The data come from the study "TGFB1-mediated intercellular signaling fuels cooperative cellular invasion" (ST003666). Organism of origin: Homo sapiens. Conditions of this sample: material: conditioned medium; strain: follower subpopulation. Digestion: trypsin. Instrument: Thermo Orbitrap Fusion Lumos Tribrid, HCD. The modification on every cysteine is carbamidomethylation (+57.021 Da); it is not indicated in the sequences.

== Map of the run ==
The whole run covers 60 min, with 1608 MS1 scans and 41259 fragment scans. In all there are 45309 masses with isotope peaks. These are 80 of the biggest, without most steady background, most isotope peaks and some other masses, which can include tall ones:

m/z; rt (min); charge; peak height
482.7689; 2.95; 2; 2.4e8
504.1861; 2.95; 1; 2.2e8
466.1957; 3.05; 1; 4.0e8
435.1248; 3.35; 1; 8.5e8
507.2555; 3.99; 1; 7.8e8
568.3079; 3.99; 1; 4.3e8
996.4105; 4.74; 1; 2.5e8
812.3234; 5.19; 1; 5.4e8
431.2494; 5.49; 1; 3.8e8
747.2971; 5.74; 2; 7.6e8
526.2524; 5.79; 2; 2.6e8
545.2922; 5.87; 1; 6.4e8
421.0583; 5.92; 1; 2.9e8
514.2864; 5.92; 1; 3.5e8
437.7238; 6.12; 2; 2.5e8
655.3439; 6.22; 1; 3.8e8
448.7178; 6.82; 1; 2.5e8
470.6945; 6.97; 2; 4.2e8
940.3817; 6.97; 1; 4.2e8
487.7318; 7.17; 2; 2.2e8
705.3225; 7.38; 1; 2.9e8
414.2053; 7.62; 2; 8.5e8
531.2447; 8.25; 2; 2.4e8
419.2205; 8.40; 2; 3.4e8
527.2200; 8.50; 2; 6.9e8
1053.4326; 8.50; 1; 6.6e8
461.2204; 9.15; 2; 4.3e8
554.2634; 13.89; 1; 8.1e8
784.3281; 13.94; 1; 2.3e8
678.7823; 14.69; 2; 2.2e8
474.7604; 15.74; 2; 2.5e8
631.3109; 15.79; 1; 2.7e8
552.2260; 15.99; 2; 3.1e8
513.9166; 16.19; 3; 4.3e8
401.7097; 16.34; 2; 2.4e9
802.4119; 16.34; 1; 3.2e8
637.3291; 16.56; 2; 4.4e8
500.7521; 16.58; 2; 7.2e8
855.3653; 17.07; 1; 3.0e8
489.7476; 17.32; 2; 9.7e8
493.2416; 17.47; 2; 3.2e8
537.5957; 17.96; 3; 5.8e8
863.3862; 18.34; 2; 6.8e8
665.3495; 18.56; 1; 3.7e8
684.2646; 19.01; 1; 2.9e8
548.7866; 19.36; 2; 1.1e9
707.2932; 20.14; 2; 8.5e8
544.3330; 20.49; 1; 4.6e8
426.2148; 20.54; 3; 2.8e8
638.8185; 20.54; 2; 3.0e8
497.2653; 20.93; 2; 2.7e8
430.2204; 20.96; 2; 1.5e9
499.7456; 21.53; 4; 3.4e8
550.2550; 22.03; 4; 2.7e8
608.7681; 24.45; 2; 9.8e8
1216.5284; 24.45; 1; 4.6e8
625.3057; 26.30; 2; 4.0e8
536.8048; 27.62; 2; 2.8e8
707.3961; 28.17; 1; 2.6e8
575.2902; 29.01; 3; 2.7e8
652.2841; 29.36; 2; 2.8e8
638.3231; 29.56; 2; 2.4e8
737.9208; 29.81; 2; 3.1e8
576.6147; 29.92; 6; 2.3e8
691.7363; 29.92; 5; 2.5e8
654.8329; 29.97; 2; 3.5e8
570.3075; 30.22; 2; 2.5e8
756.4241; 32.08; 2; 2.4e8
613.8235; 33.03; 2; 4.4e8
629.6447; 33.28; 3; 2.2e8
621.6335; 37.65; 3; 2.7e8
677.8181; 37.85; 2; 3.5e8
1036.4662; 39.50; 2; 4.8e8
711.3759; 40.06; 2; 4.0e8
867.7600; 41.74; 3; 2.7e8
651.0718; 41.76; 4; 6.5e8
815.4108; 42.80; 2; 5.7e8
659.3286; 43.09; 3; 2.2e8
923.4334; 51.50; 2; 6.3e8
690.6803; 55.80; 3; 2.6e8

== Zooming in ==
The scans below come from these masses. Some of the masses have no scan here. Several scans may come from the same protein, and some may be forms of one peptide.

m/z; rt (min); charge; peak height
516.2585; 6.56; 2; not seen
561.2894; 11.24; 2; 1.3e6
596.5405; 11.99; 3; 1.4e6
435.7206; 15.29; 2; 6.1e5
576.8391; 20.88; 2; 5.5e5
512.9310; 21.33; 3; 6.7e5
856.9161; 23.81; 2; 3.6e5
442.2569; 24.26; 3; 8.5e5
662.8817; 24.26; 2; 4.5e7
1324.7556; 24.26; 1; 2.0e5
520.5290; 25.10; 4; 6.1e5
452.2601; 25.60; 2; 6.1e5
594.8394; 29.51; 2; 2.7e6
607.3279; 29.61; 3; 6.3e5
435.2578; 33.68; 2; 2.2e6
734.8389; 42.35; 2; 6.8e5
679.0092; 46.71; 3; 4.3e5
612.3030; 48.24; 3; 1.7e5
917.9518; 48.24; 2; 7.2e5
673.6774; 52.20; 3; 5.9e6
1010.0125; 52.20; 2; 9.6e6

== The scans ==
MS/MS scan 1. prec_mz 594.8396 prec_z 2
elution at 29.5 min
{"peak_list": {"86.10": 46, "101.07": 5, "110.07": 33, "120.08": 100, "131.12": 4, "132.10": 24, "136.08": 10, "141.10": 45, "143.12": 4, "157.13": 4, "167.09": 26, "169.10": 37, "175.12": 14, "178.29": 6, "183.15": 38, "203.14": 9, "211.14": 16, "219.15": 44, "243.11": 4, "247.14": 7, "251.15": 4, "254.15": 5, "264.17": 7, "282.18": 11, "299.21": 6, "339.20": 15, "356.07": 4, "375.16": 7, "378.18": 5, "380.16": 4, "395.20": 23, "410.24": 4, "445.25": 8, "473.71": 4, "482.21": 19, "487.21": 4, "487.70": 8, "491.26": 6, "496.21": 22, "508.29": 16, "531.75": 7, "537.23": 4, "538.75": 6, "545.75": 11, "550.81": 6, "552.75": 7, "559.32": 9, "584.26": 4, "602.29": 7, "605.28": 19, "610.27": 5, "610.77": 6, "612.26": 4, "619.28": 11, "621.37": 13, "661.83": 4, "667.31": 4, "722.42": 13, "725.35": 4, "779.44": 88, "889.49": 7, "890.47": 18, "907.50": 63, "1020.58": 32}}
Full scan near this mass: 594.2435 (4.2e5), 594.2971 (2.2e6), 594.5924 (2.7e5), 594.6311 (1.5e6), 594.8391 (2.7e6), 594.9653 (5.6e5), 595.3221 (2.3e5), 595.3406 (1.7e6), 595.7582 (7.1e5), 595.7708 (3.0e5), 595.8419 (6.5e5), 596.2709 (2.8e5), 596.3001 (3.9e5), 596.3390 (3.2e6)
Fragment matches:
175.12 → y1 +R
395.20 → y3 +GY
508.29 → y4 +L
621.37 → y5 +L
722.42 → y6 +T
779.44 → y7 +G
907.50 → y8 +Q
1020.58 → y9 +L
559.32 → y10^2+ +P
169.10 → b2 +AP
282.18 → b3 +L
410.24 → b4 +Q
378.18 → y3-NH3
491.26 → y4-NH3
889.49 → y8-H2O
890.47 → y8-NH3
445.25 → y8-H2O^2+
550.81 → y10-NH3^2+
264.17 → b3-H2O
141.10 → a2
183.15 → internal PL-CO
211.14 → internal PL
339.20 → internal PLQ
86.10 → imm(L/I)
101.07 → imm(Q)
136.08 → imm(Y)
Best match: APLQGTLLGYR
ID confidence: 99%

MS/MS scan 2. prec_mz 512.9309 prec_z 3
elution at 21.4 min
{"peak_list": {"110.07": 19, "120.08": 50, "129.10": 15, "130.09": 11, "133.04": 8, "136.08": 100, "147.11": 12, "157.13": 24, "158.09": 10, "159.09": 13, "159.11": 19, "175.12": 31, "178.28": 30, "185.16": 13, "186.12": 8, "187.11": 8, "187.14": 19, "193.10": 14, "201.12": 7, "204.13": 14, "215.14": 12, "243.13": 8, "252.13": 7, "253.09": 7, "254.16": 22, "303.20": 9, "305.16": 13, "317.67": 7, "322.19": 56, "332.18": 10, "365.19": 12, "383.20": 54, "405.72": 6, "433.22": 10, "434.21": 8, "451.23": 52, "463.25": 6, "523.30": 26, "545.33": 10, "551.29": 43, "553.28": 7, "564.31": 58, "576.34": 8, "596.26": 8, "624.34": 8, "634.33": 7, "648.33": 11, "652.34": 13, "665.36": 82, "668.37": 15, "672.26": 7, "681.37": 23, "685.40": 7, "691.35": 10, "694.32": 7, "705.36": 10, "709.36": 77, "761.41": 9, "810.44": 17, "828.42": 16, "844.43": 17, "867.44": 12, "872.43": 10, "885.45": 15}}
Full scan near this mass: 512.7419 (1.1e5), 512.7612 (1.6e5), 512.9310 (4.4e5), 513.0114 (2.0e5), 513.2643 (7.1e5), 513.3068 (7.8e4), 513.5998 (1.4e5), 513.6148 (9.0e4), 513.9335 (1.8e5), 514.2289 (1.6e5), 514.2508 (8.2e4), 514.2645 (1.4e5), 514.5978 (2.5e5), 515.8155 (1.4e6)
Fragment matches:
175.12 → y1 +R
322.19 → y2 +F
451.23 → y3 +E
564.31 → y4 +L
665.36 → y5 +T
828.42 → y6 +Y
885.45 → y7 +G
254.16 → b2 +RP
383.20 → b3 +E
551.29 → b5 +PA
652.34 → b6 +T
709.36 → b7 +G
872.43 → b8 +Y
158.09 → y1-NH3
305.16 → y2-NH3
433.22 → y3-H2O
648.33 → y5-NH3
867.44 → y7-H2O
365.19 → b3-H2O
634.33 → b6-H2O
317.67 → b6-H2O^2+
691.35 → b7-H2O
523.30 → a5
624.34 → a6
681.37 → a7
844.43 → a8
187.14 → internal TL-CO
215.14 → internal TL
243.13 → internal LE
120.08 → imm(F)
136.08 → imm(Y)
Best match: RPEPATGYTLEFR
ID confidence: 99%

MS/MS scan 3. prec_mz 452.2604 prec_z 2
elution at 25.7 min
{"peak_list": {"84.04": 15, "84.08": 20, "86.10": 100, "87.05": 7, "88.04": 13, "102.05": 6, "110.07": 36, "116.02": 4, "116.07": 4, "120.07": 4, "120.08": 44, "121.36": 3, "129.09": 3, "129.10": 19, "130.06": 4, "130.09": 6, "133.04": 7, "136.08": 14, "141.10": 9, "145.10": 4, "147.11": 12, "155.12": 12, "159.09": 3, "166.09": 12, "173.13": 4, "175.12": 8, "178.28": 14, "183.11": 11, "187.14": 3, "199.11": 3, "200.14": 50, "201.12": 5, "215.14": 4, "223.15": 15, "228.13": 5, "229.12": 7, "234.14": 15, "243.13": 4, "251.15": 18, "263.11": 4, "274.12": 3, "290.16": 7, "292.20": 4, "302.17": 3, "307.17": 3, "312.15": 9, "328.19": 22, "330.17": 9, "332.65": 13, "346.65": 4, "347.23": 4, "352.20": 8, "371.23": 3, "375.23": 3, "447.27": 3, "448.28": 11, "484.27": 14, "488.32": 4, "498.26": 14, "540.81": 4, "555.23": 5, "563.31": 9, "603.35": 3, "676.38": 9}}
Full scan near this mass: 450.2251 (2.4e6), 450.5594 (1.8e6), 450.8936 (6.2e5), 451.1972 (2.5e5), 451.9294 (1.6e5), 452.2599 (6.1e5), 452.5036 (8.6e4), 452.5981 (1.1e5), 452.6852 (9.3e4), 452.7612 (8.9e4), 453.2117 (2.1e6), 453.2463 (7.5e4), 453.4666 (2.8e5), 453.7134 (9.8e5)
Fragment matches:
147.11 → y1 +K
234.14 → y2 +S
347.23 → y3 +L
448.28 → y4 +T
563.31 → y5 +D
676.38 → y6 +L
228.13 → b2 +NI
129.10 → y1-H2O
130.09 → y1-NH3
87.05 → a1
200.14 → a2
302.17 → internal TLS
312.15 → internal LDT-H2O
330.17 → internal LDT
84.08 → imm(K-NH3)
86.10 → imm(L/I)
88.04 → imm(D)
Best match: NILDTLSK
ID confidence: 90%

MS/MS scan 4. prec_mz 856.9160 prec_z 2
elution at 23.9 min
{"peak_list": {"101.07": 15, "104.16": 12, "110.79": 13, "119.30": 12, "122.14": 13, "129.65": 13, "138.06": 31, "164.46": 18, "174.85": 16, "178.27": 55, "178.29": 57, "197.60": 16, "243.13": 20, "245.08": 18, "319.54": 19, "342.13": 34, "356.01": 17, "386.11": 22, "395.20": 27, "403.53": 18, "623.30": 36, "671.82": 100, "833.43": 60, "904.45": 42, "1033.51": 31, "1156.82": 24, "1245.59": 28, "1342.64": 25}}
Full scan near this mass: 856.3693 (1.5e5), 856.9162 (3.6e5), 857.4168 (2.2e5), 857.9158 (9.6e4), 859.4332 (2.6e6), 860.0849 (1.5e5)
Fragment matches:
833.43 → y8
1033.51 → y10 +EA
1245.59 → y12 +PD
623.30 → y12^2+
1342.64 → y13 +P
671.82 → y13^2+
243.13 → b2 +LE
245.08 → internal DE
342.13 → internal PDE
101.07 → imm(Q)
Best match: LEQPPDEAGSAAVCLR
ID confidence: 90%

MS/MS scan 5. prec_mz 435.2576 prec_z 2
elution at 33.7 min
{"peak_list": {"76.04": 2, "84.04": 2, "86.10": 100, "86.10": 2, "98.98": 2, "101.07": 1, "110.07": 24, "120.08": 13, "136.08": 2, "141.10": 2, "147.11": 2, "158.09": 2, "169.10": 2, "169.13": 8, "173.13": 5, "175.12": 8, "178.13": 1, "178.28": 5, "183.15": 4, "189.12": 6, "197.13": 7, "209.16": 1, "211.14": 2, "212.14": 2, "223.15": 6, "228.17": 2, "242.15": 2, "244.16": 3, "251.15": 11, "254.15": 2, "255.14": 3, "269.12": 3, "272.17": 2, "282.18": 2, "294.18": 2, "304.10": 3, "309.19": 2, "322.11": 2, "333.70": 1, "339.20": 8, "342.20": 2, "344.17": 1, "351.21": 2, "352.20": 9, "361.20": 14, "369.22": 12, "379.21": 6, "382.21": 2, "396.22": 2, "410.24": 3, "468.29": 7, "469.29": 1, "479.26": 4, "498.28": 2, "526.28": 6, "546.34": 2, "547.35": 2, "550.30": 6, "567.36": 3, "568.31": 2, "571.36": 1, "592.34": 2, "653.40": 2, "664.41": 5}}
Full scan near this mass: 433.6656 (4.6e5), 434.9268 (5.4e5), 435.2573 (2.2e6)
Against scan 1, this peptide measures about 319.16 Da lighter. Recurring here: that scan's b2, b3 and b4. Shifted by that mass: that scan's y3 to 76.04 (y1 here), y4 to 189.12 (y2 here).
Fragment matches:
76.04 → y1 +G
189.12 → y2 +L
169.10 → b2 +AP
282.18 → b3 +L
410.24 → b4 +Q
568.31 → b6 +GT
550.30 → b6-H2O
141.10 → a2
339.20 → internal PLQ
396.22 → internal PLQG
84.04 → imm(Q-NH3)
86.10 → imm(L/I)
101.07 → imm(Q)
Best match: APLQGTLLG
ID confidence: 75%

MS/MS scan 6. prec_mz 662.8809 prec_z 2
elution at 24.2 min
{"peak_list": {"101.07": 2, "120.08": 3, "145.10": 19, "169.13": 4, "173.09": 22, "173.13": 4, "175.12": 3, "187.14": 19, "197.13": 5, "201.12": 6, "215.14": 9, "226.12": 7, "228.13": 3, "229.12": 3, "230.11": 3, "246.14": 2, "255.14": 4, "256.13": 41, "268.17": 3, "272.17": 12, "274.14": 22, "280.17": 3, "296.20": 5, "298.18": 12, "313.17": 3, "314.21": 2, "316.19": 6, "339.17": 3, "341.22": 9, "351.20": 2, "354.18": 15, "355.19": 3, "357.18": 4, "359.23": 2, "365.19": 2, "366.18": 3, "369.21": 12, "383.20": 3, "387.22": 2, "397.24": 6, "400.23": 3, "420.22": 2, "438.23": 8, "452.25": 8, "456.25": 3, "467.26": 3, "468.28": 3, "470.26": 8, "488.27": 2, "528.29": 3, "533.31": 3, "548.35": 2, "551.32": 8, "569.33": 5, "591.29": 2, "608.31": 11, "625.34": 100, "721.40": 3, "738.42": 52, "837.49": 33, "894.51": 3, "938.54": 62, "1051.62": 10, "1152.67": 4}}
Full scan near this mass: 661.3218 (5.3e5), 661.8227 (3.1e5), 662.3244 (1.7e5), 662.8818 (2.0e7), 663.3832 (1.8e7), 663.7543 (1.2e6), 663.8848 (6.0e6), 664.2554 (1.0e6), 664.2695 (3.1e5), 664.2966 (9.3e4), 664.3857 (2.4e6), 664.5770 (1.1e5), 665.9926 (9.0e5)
Fragment matches:
175.12 → y1 +R
272.17 → y2 +P
400.23 → y3 +Q
528.29 → y4 +Q
625.34 → y5 +P
738.42 → y6 +L
837.49 → y7 +V
938.54 → y8 +T
1051.62 → y9 +I
1152.67 → y10 +T
173.09 → b2 +TA
274.14 → b3 +T
387.22 → b4 +I
488.27 → b5 +T
255.14 → y2-NH3
383.20 → y3-NH3
608.31 → y5-NH3
721.40 → y6-NH3
256.13 → b3-H2O
369.21 → b4-H2O
470.26 → b5-H2O
569.33 → b6-H2O
145.10 → a2
246.14 → a3
359.23 → a4
173.13 → internal TV-CO
187.14 → internal TI-CO
197.13 → internal TI-H2O
201.12 → internal TV
215.14 → internal TI
226.12 → internal PQ
296.20 → internal ITV-H2O
298.18 → internal TIT-H2O
314.21 → internal ITV
316.19 → internal TIT
354.18 → internal PQQ
467.26 → internal LPQQ
101.07 → imm(Q)
Best match: TATITVLPQQPR
ID confidence: 99%

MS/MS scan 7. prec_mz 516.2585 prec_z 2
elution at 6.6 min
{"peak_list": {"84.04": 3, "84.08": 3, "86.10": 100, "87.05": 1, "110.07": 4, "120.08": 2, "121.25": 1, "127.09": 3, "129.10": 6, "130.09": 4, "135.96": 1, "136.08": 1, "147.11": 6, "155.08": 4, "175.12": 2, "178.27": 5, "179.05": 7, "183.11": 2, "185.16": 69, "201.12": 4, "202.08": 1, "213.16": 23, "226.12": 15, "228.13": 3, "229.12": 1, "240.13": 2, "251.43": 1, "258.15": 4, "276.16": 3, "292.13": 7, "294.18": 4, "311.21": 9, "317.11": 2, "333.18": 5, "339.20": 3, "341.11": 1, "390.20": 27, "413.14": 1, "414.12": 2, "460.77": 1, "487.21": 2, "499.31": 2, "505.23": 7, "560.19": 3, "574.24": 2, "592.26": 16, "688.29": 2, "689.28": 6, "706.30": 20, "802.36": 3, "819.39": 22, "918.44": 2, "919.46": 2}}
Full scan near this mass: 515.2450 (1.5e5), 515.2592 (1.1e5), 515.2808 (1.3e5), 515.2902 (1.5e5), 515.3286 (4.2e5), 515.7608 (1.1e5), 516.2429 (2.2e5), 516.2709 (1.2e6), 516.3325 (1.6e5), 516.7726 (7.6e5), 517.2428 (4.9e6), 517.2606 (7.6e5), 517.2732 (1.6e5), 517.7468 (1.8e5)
Fragment matches:
147.11 → y1 +K
276.16 → y2 +E
333.18 → y3 +G
390.20 → y4 +G
258.15 → b2 +EK
129.10 → y1-H2O
130.09 → y1-NH3
487.21 → y5-NH3
240.13 → b2-H2O
84.04 → imm(E-H2O)
84.08 → imm(K-NH3)
87.05 → imm(N)
Best match: EKGVNNGGEK
ID confidence: 85%

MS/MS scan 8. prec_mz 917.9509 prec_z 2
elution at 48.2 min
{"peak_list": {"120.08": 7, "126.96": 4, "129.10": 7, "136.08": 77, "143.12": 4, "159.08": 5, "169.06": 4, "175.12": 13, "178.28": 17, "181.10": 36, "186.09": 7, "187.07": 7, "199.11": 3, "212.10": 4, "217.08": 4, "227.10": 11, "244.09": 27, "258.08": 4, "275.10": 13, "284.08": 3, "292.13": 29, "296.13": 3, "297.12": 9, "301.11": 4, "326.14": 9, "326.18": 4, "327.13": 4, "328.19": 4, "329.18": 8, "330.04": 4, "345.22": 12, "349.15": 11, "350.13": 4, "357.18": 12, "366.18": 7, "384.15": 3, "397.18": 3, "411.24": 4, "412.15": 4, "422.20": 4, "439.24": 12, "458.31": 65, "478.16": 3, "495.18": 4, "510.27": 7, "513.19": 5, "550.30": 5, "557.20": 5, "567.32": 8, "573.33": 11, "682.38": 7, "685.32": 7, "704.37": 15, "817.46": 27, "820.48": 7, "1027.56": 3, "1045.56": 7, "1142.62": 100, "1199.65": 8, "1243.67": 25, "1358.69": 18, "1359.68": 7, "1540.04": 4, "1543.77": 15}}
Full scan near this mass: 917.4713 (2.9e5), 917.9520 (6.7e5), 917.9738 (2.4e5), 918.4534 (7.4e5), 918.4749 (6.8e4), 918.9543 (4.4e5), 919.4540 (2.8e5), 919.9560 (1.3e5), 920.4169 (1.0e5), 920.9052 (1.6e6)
Fragment matches:
175.12 → y1 +R
345.22 → y3 +GL
458.31 → y4 +I
573.33 → y5 +D
704.37 → y6 +M
817.46 → y7 +L
1045.56 → y9 +EV
1142.62 → y10 +P
1243.67 → y11 +T
1358.69 → y12 +D
1543.77 → y14 +GQ
292.13 → b2 +YQ
349.15 → b3 +G
328.19 → y3-NH3
1027.56 → y9-H2O
275.10 → b2-NH3
181.10 → internal TP-H2O
186.09 → internal QG
199.11 → internal TP
217.08 → internal DT
227.10 → internal PE
244.09 → internal QD
301.11 → internal GQD
685.32 → internal PEVLMD
136.08 → imm(Y)
Best match: YQGQDTPEVLMDIGLR
ID confidence: 99%

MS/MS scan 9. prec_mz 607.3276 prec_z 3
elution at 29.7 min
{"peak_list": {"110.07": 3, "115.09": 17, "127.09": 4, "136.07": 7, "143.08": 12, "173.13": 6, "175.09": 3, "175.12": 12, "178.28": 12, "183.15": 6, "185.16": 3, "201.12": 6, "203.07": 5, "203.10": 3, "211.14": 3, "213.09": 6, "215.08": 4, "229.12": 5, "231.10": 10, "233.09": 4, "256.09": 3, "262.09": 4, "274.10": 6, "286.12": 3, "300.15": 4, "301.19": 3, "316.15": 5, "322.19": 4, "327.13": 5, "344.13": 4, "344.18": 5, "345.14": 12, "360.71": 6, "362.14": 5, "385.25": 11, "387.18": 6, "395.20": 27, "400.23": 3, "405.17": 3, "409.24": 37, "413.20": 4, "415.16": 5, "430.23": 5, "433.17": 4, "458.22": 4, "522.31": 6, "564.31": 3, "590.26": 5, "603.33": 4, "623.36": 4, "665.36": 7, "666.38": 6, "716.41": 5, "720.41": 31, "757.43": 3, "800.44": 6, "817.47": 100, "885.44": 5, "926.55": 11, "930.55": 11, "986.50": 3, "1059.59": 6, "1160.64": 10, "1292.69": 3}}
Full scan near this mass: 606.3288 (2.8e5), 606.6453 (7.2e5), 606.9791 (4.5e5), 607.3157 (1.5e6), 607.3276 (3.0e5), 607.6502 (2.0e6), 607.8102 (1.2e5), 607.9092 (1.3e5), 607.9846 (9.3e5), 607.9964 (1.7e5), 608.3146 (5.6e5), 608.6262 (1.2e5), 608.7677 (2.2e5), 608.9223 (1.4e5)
Relative to scan 2, this peptide measures about 283.19 Da heavier. Shared peaks include that scan's y1, y2, y4, y5 and y7. Shifted by that mass: that scan's b3 to 666.38 (b6 here).
Fragment matches:
175.12 → y1 +R
322.19 → y2 +F
564.31 → y4 +LE
665.36 → y5 +T
885.44 → y7 +GY
986.50 → y8 +T
666.38 → b6
817.47 → b8-NH3
409.24 → b8-NH3^2+
185.16 → a2
344.18 → internal TLE
136.07 → imm(Y)
Best match: LVARPEPATGYTLEFR
ID confidence: 90%
Likely interfering peptide: AASDIAMTELPPTHPIR, charge 3, m/z 607.32; its peaks: b2 143.08, b4 345.14, y3 385.25, b5 458.22, y4 522.31, y5 623.36, y6 720.41, y8 930.55, y9 1059.59, y10 1160.64

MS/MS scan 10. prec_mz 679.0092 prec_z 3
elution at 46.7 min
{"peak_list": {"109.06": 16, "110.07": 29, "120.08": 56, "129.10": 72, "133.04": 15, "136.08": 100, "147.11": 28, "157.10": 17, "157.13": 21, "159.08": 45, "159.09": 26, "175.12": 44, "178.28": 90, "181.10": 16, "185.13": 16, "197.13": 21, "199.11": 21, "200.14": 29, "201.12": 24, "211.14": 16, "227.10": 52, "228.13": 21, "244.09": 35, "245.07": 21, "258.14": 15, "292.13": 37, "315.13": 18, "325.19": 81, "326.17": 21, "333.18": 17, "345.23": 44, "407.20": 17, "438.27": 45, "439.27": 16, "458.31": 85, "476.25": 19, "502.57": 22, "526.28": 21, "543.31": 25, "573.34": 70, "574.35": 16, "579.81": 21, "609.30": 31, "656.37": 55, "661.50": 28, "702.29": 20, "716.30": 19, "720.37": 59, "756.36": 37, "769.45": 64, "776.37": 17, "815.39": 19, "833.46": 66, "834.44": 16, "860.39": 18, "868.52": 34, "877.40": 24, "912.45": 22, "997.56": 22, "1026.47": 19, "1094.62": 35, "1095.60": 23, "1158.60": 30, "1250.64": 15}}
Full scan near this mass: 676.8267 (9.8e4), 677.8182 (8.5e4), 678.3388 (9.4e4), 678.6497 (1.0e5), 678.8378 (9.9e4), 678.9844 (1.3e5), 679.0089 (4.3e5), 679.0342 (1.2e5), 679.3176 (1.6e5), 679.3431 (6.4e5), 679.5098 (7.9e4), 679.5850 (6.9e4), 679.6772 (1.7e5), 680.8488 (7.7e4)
Against scan 8, the neutral mass is about 200.12 Da heavier. Recurring here: scan 8's y1, y3, y4 and y5.
Fragment matches:
175.12 → y1 +R
345.23 → y3 +GL
458.31 → y4 +I
573.34 → y5 +D
720.37 → y6 +M[+15.9949]
833.46 → y7 +L
579.81 → y10^2+ +PEV
185.13 → b2 +LA
476.25 → b4 +YQ
776.37 → b7 +GQD
877.40 → b8 +T
656.37 → y6-CH4SO
769.45 → y7-CH4SO
1094.62 → y10-CH4SO
157.13 → a2
326.17 → internal PEV
136.08 → imm(Y)
Best match: LAYQGQDTPEVLM[+15.9949]DIGLR
ID confidence: 99%

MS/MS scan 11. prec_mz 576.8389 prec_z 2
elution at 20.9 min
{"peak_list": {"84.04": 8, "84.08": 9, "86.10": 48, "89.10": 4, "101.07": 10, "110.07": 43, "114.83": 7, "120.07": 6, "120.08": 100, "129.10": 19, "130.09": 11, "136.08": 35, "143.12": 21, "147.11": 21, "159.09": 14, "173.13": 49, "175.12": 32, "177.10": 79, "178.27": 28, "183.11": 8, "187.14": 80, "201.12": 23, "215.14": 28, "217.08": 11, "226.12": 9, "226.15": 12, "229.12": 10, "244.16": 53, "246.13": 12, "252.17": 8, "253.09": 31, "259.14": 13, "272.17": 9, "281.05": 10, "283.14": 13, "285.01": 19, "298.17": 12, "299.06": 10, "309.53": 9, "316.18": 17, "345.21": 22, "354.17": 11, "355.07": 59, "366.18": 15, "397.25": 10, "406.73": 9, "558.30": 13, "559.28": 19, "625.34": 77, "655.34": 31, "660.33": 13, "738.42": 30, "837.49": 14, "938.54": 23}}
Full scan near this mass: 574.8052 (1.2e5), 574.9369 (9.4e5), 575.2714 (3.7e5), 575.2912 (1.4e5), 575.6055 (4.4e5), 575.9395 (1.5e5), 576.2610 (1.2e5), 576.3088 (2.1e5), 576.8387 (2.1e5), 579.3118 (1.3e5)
Compared with scan 6, this peptide measures about 172.08 Da lighter. Recurring here: that scan's y1, y2, y5, y6, y7 and y8. Moved by the same mass: scan 6's b4 to 215.14 (b2 here), b5 to 316.18 (b3 here).
Fragment matches:
175.12 → y1 +R
272.17 → y2 +P
625.34 → y5 +PQQ
738.42 → y6 +L
837.49 → y7 +V
938.54 → y8 +T
215.14 → b2 +TI
316.18 → b3 +T
298.17 → b3-H2O
397.25 → b4-H2O
187.14 → a2
354.17 → internal PQQ
84.04 → imm(Q-NH3)
86.10 → imm(L/I)
101.07 → imm(Q)
Best match: TITVLPQQPR
ID confidence: 99%

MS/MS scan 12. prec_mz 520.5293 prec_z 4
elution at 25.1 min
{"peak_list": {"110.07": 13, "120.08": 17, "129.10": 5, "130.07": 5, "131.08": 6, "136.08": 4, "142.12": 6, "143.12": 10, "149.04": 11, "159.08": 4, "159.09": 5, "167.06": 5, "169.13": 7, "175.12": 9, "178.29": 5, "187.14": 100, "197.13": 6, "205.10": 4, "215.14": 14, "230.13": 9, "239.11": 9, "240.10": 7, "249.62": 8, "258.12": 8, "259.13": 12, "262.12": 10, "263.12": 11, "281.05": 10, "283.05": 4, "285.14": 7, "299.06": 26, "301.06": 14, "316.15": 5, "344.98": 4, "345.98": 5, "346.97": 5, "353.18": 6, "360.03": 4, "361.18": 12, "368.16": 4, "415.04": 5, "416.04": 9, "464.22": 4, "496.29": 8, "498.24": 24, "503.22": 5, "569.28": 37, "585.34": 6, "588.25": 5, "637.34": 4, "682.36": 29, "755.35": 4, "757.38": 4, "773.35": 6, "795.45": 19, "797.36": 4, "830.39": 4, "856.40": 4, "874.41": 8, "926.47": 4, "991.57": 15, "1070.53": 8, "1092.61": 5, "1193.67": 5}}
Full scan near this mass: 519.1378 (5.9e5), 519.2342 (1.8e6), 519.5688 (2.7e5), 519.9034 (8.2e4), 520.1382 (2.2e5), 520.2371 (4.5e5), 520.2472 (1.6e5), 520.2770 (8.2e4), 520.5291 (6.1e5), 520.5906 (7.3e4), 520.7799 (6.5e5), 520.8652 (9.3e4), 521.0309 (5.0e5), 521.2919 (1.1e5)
Fragment matches:
175.12 → y1 +R
361.18 → y3 +GE
498.24 → y4 +H
249.62 → y4^2+
569.28 → y5 +A
285.14 → y5^2+
682.36 → y6 +L
795.45 → y7 +L
991.57 → y9 +PV
496.29 → y9^2+
1092.61 → y10 +T
1193.67 → y11 +T
215.14 → b2 +TI
197.13 → b2-H2O
1070.53 → b10-H2O
187.14 → a2
131.08 → internal TG-CO
159.08 → internal TG
205.10 → internal GF
239.11 → internal TH
110.07 → imm(H)
120.08 → imm(F)
Best match: TITGFQTHTTPVLLAHGER
ID confidence: 99%

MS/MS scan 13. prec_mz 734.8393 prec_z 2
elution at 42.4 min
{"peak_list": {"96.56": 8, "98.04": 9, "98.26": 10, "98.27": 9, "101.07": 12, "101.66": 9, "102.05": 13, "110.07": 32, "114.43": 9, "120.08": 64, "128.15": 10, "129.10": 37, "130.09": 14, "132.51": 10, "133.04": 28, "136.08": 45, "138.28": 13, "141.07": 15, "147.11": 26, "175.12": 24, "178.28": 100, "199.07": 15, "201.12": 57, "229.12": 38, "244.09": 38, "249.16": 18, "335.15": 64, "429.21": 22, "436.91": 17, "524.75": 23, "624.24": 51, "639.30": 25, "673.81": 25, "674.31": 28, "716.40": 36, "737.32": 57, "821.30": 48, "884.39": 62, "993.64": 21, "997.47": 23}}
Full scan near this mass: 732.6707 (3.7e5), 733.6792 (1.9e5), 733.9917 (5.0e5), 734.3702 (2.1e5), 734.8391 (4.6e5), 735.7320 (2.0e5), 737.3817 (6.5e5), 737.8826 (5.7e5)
Fragment matches:
175.12 → y1 +R
335.15 → y2 +C
624.24 → y5 +SSD
737.32 → y6 +L
884.39 → y7 +F
997.47 → y8 +L
229.12 → b2 +DL
201.12 → a2
101.07 → imm(Q)
120.08 → imm(F)
133.04 → imm(C(cam))
Best match: DLDQLFLSSDCR
ID confidence: 99%

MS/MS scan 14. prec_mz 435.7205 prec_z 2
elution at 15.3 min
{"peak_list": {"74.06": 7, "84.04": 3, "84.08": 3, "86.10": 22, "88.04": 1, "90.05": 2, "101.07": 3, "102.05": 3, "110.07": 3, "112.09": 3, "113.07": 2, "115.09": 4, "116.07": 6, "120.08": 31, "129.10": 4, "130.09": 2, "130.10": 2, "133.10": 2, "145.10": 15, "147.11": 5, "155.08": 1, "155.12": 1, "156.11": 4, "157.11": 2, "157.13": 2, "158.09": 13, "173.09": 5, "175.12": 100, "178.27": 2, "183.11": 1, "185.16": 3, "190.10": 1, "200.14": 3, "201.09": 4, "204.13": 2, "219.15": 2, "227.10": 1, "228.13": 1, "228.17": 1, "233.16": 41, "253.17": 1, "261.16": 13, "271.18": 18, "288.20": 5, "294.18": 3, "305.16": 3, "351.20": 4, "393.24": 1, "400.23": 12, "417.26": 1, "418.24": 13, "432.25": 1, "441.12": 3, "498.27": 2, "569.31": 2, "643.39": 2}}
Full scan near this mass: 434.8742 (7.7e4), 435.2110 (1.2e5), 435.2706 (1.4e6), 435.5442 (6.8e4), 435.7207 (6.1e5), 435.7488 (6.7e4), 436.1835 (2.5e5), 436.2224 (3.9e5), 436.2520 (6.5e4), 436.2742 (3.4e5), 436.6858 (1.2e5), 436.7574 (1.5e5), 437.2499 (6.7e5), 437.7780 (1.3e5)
Fragment matches:
147.11 → y1 +K
294.18 → y2 +F
351.20 → y3 +G
498.27 → y4 +F
569.31 → y5 +A
173.09 → b2 +TA
129.10 → y1-H2O
130.09 → y1-NH3
155.08 → b2-H2O
74.06 → a1
145.10 → a2
84.04 → imm(E-H2O)
84.08 → imm(K-NH3)
102.05 → imm(E)
120.08 → imm(F)
Best match: TAEAFGFK
ID confidence: 90%

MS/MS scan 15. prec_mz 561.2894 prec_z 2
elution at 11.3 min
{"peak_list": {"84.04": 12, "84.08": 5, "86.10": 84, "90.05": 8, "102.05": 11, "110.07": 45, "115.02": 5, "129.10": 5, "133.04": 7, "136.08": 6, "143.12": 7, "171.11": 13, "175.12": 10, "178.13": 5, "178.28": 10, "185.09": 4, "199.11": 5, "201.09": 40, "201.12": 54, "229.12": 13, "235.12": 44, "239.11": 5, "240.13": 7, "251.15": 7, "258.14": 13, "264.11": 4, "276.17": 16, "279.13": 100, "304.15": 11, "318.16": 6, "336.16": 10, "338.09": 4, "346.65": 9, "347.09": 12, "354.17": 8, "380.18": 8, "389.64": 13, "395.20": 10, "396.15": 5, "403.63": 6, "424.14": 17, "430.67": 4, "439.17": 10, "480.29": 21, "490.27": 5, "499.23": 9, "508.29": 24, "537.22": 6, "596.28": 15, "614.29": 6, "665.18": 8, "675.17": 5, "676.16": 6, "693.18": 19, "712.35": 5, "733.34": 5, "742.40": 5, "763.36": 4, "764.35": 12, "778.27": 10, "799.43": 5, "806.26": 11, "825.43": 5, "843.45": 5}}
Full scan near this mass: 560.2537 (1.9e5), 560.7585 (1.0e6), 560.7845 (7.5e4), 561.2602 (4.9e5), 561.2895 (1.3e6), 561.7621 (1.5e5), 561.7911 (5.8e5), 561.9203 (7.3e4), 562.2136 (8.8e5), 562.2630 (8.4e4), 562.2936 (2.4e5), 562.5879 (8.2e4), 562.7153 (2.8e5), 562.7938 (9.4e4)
Fragment matches:
279.13 → y2 +PY
380.18 → y3 +T
614.29 → y5 +PH
171.11 → b2 +LG
258.14 → b3 +S
508.29 → b5 +LH
742.40 → b7 +PH
843.45 → b8 +T
499.23 → y4-H2O
596.28 → y5-H2O
733.34 → y6-H2O
240.13 → b3-H2O
490.27 → b5-H2O
825.43 → b8-H2O
143.12 → a2
480.29 → a5
199.11 → internal TP
201.12 → internal SL
235.12 → internal HP
239.11 → internal HT
251.15 → internal LH
318.16 → internal PHT-H2O
336.16 → internal PHT
395.20 → internal GSLH
86.10 → imm(L/I)
110.07 → imm(H)
136.08 → imm(Y)
Best match: LGSLHPHTPY
ID confidence: 98%

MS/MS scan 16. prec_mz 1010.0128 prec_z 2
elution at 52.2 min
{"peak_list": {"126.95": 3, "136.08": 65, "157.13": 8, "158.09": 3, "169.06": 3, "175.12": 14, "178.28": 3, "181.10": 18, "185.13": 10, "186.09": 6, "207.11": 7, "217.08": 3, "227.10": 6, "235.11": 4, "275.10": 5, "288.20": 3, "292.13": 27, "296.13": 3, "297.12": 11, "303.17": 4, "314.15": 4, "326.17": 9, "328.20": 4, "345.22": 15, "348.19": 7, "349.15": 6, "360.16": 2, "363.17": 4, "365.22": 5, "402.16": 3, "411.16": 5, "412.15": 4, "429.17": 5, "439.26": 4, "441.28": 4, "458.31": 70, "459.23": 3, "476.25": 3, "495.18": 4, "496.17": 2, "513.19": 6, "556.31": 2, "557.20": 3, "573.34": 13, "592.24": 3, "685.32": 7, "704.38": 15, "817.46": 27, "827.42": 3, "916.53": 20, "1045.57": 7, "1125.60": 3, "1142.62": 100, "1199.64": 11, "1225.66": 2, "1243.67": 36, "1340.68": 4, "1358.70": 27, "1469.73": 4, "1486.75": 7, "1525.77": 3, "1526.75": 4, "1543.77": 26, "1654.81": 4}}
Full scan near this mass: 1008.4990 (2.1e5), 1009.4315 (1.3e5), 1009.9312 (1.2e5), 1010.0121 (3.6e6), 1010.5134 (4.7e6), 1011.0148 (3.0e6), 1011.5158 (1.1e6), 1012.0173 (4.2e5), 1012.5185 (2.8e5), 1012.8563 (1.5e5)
Against scan 10, this peptide measures about 15.99 Da lighter. Shared peaks include scan 10's b2, b4, y1, y3, y4 and y5. Shifted by that mass: that scan's y6 to 704.38, y7 to 817.46.
Fragment matches:
175.12 → y1 +R
288.20 → y2 +L
345.22 → y3 +G
458.31 → y4 +I
573.34 → y5 +D
704.38 → y6 +M
817.46 → y7 +L
916.53 → y8 +V
1045.57 → y9 +E
1142.62 → y10 +P
1243.67 → y11 +T
1358.70 → y12 +D
1486.75 → y13 +Q
1543.77 → y14 +G
185.13 → b2 +LA
348.19 → b3 +Y
476.25 → b4 +Q
158.09 → y1-NH3
328.20 → y3-NH3
441.28 → y4-NH3
556.31 → y5-NH3
1125.60 → y10-NH3
1225.66 → y11-H2O
1340.68 → y12-H2O
1469.73 → y13-NH3
1525.77 → y14-H2O
1526.75 → y14-NH3
1654.81 → y15-NH3
827.42 → y15-H2O^2+
459.23 → b4-NH3
157.13 → a2
186.09 → internal QG
207.11 → internal AY-CO
217.08 → internal DT
227.10 → internal PE
235.11 → internal AY
292.13 → internal YQ
314.15 → internal QGQ
326.17 → internal PEV
349.15 → internal YQG
360.16 → internal LMD
363.17 → internal AYQ
402.16 → internal GQDT
429.17 → internal QGQD
439.26 → internal PEVL
685.32 → internal PEVLMD
136.08 → imm(Y)
Best match: LAYQGQDTPEVLMDIGLR
ID confidence: 99%

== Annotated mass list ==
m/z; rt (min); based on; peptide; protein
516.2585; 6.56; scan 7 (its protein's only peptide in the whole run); EKGVNNGGEK; PBDC1 (rests on one peptide)
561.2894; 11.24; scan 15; LGSLHPHTPY; AXL
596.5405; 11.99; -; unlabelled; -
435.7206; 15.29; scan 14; TAEAFGFK; FSCN1
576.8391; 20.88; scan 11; TITVLPQQPR; AXL
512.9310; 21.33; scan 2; RPEPATGYTLEFR; FSCN1
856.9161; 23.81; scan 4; LEQPPDEAGSAAVCLR; FSCN1
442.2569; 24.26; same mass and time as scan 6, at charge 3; TATITVLPQQPR; AXL
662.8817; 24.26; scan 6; TATITVLPQQPR; AXL
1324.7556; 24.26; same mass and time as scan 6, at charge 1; TATITVLPQQPR; AXL
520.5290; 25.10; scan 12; TITGFQTHTTPVLLAHGER; PSMD2
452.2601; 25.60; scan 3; NILDTLSK; PSMD2
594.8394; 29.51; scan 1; APLQGTLLGYR; AXL
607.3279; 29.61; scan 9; LVARPEPATGYTLEFR; FSCN1
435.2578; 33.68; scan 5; APLQGTLLG (uncertain); AXL, if the peptide is right
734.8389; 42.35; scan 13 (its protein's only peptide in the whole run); DLDQLFLSSDCR; ATF6B (rests on one peptide)
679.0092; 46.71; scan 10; LAYQGQDTPEVLM[+15.9949]DIGLR; AXL
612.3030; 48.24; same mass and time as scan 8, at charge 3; YQGQDTPEVLMDIGLR; AXL
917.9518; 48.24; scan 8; YQGQDTPEVLMDIGLR; AXL
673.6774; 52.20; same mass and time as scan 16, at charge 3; LAYQGQDTPEVLMDIGLR; AXL
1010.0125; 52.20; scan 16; LAYQGQDTPEVLMDIGLR; AXL

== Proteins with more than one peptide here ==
- Scans 1, 6, 8, 10, 11, 15 and 16: 6 peptides of Tyrosine-protein kinase receptor UFO (AXL, P30530). These scans cover residues 218-229, 296-305 and 358-386 of its 894 residues. Scan 5 may belong here too.
- Scans 2, 4, 9 and 14: 4 peptides of Fascin (FSCN1, Q16658). These scans cover residues 25-32, 48-63 and 202-217 of its 493 residues.
- Scans 3 and 12: 2 peptides of 26S proteasome non-ATPase regulatory subunit 2 (PSMD2, Q13200). These scans cover residues 705-712 and 861-879 of its 908 residues.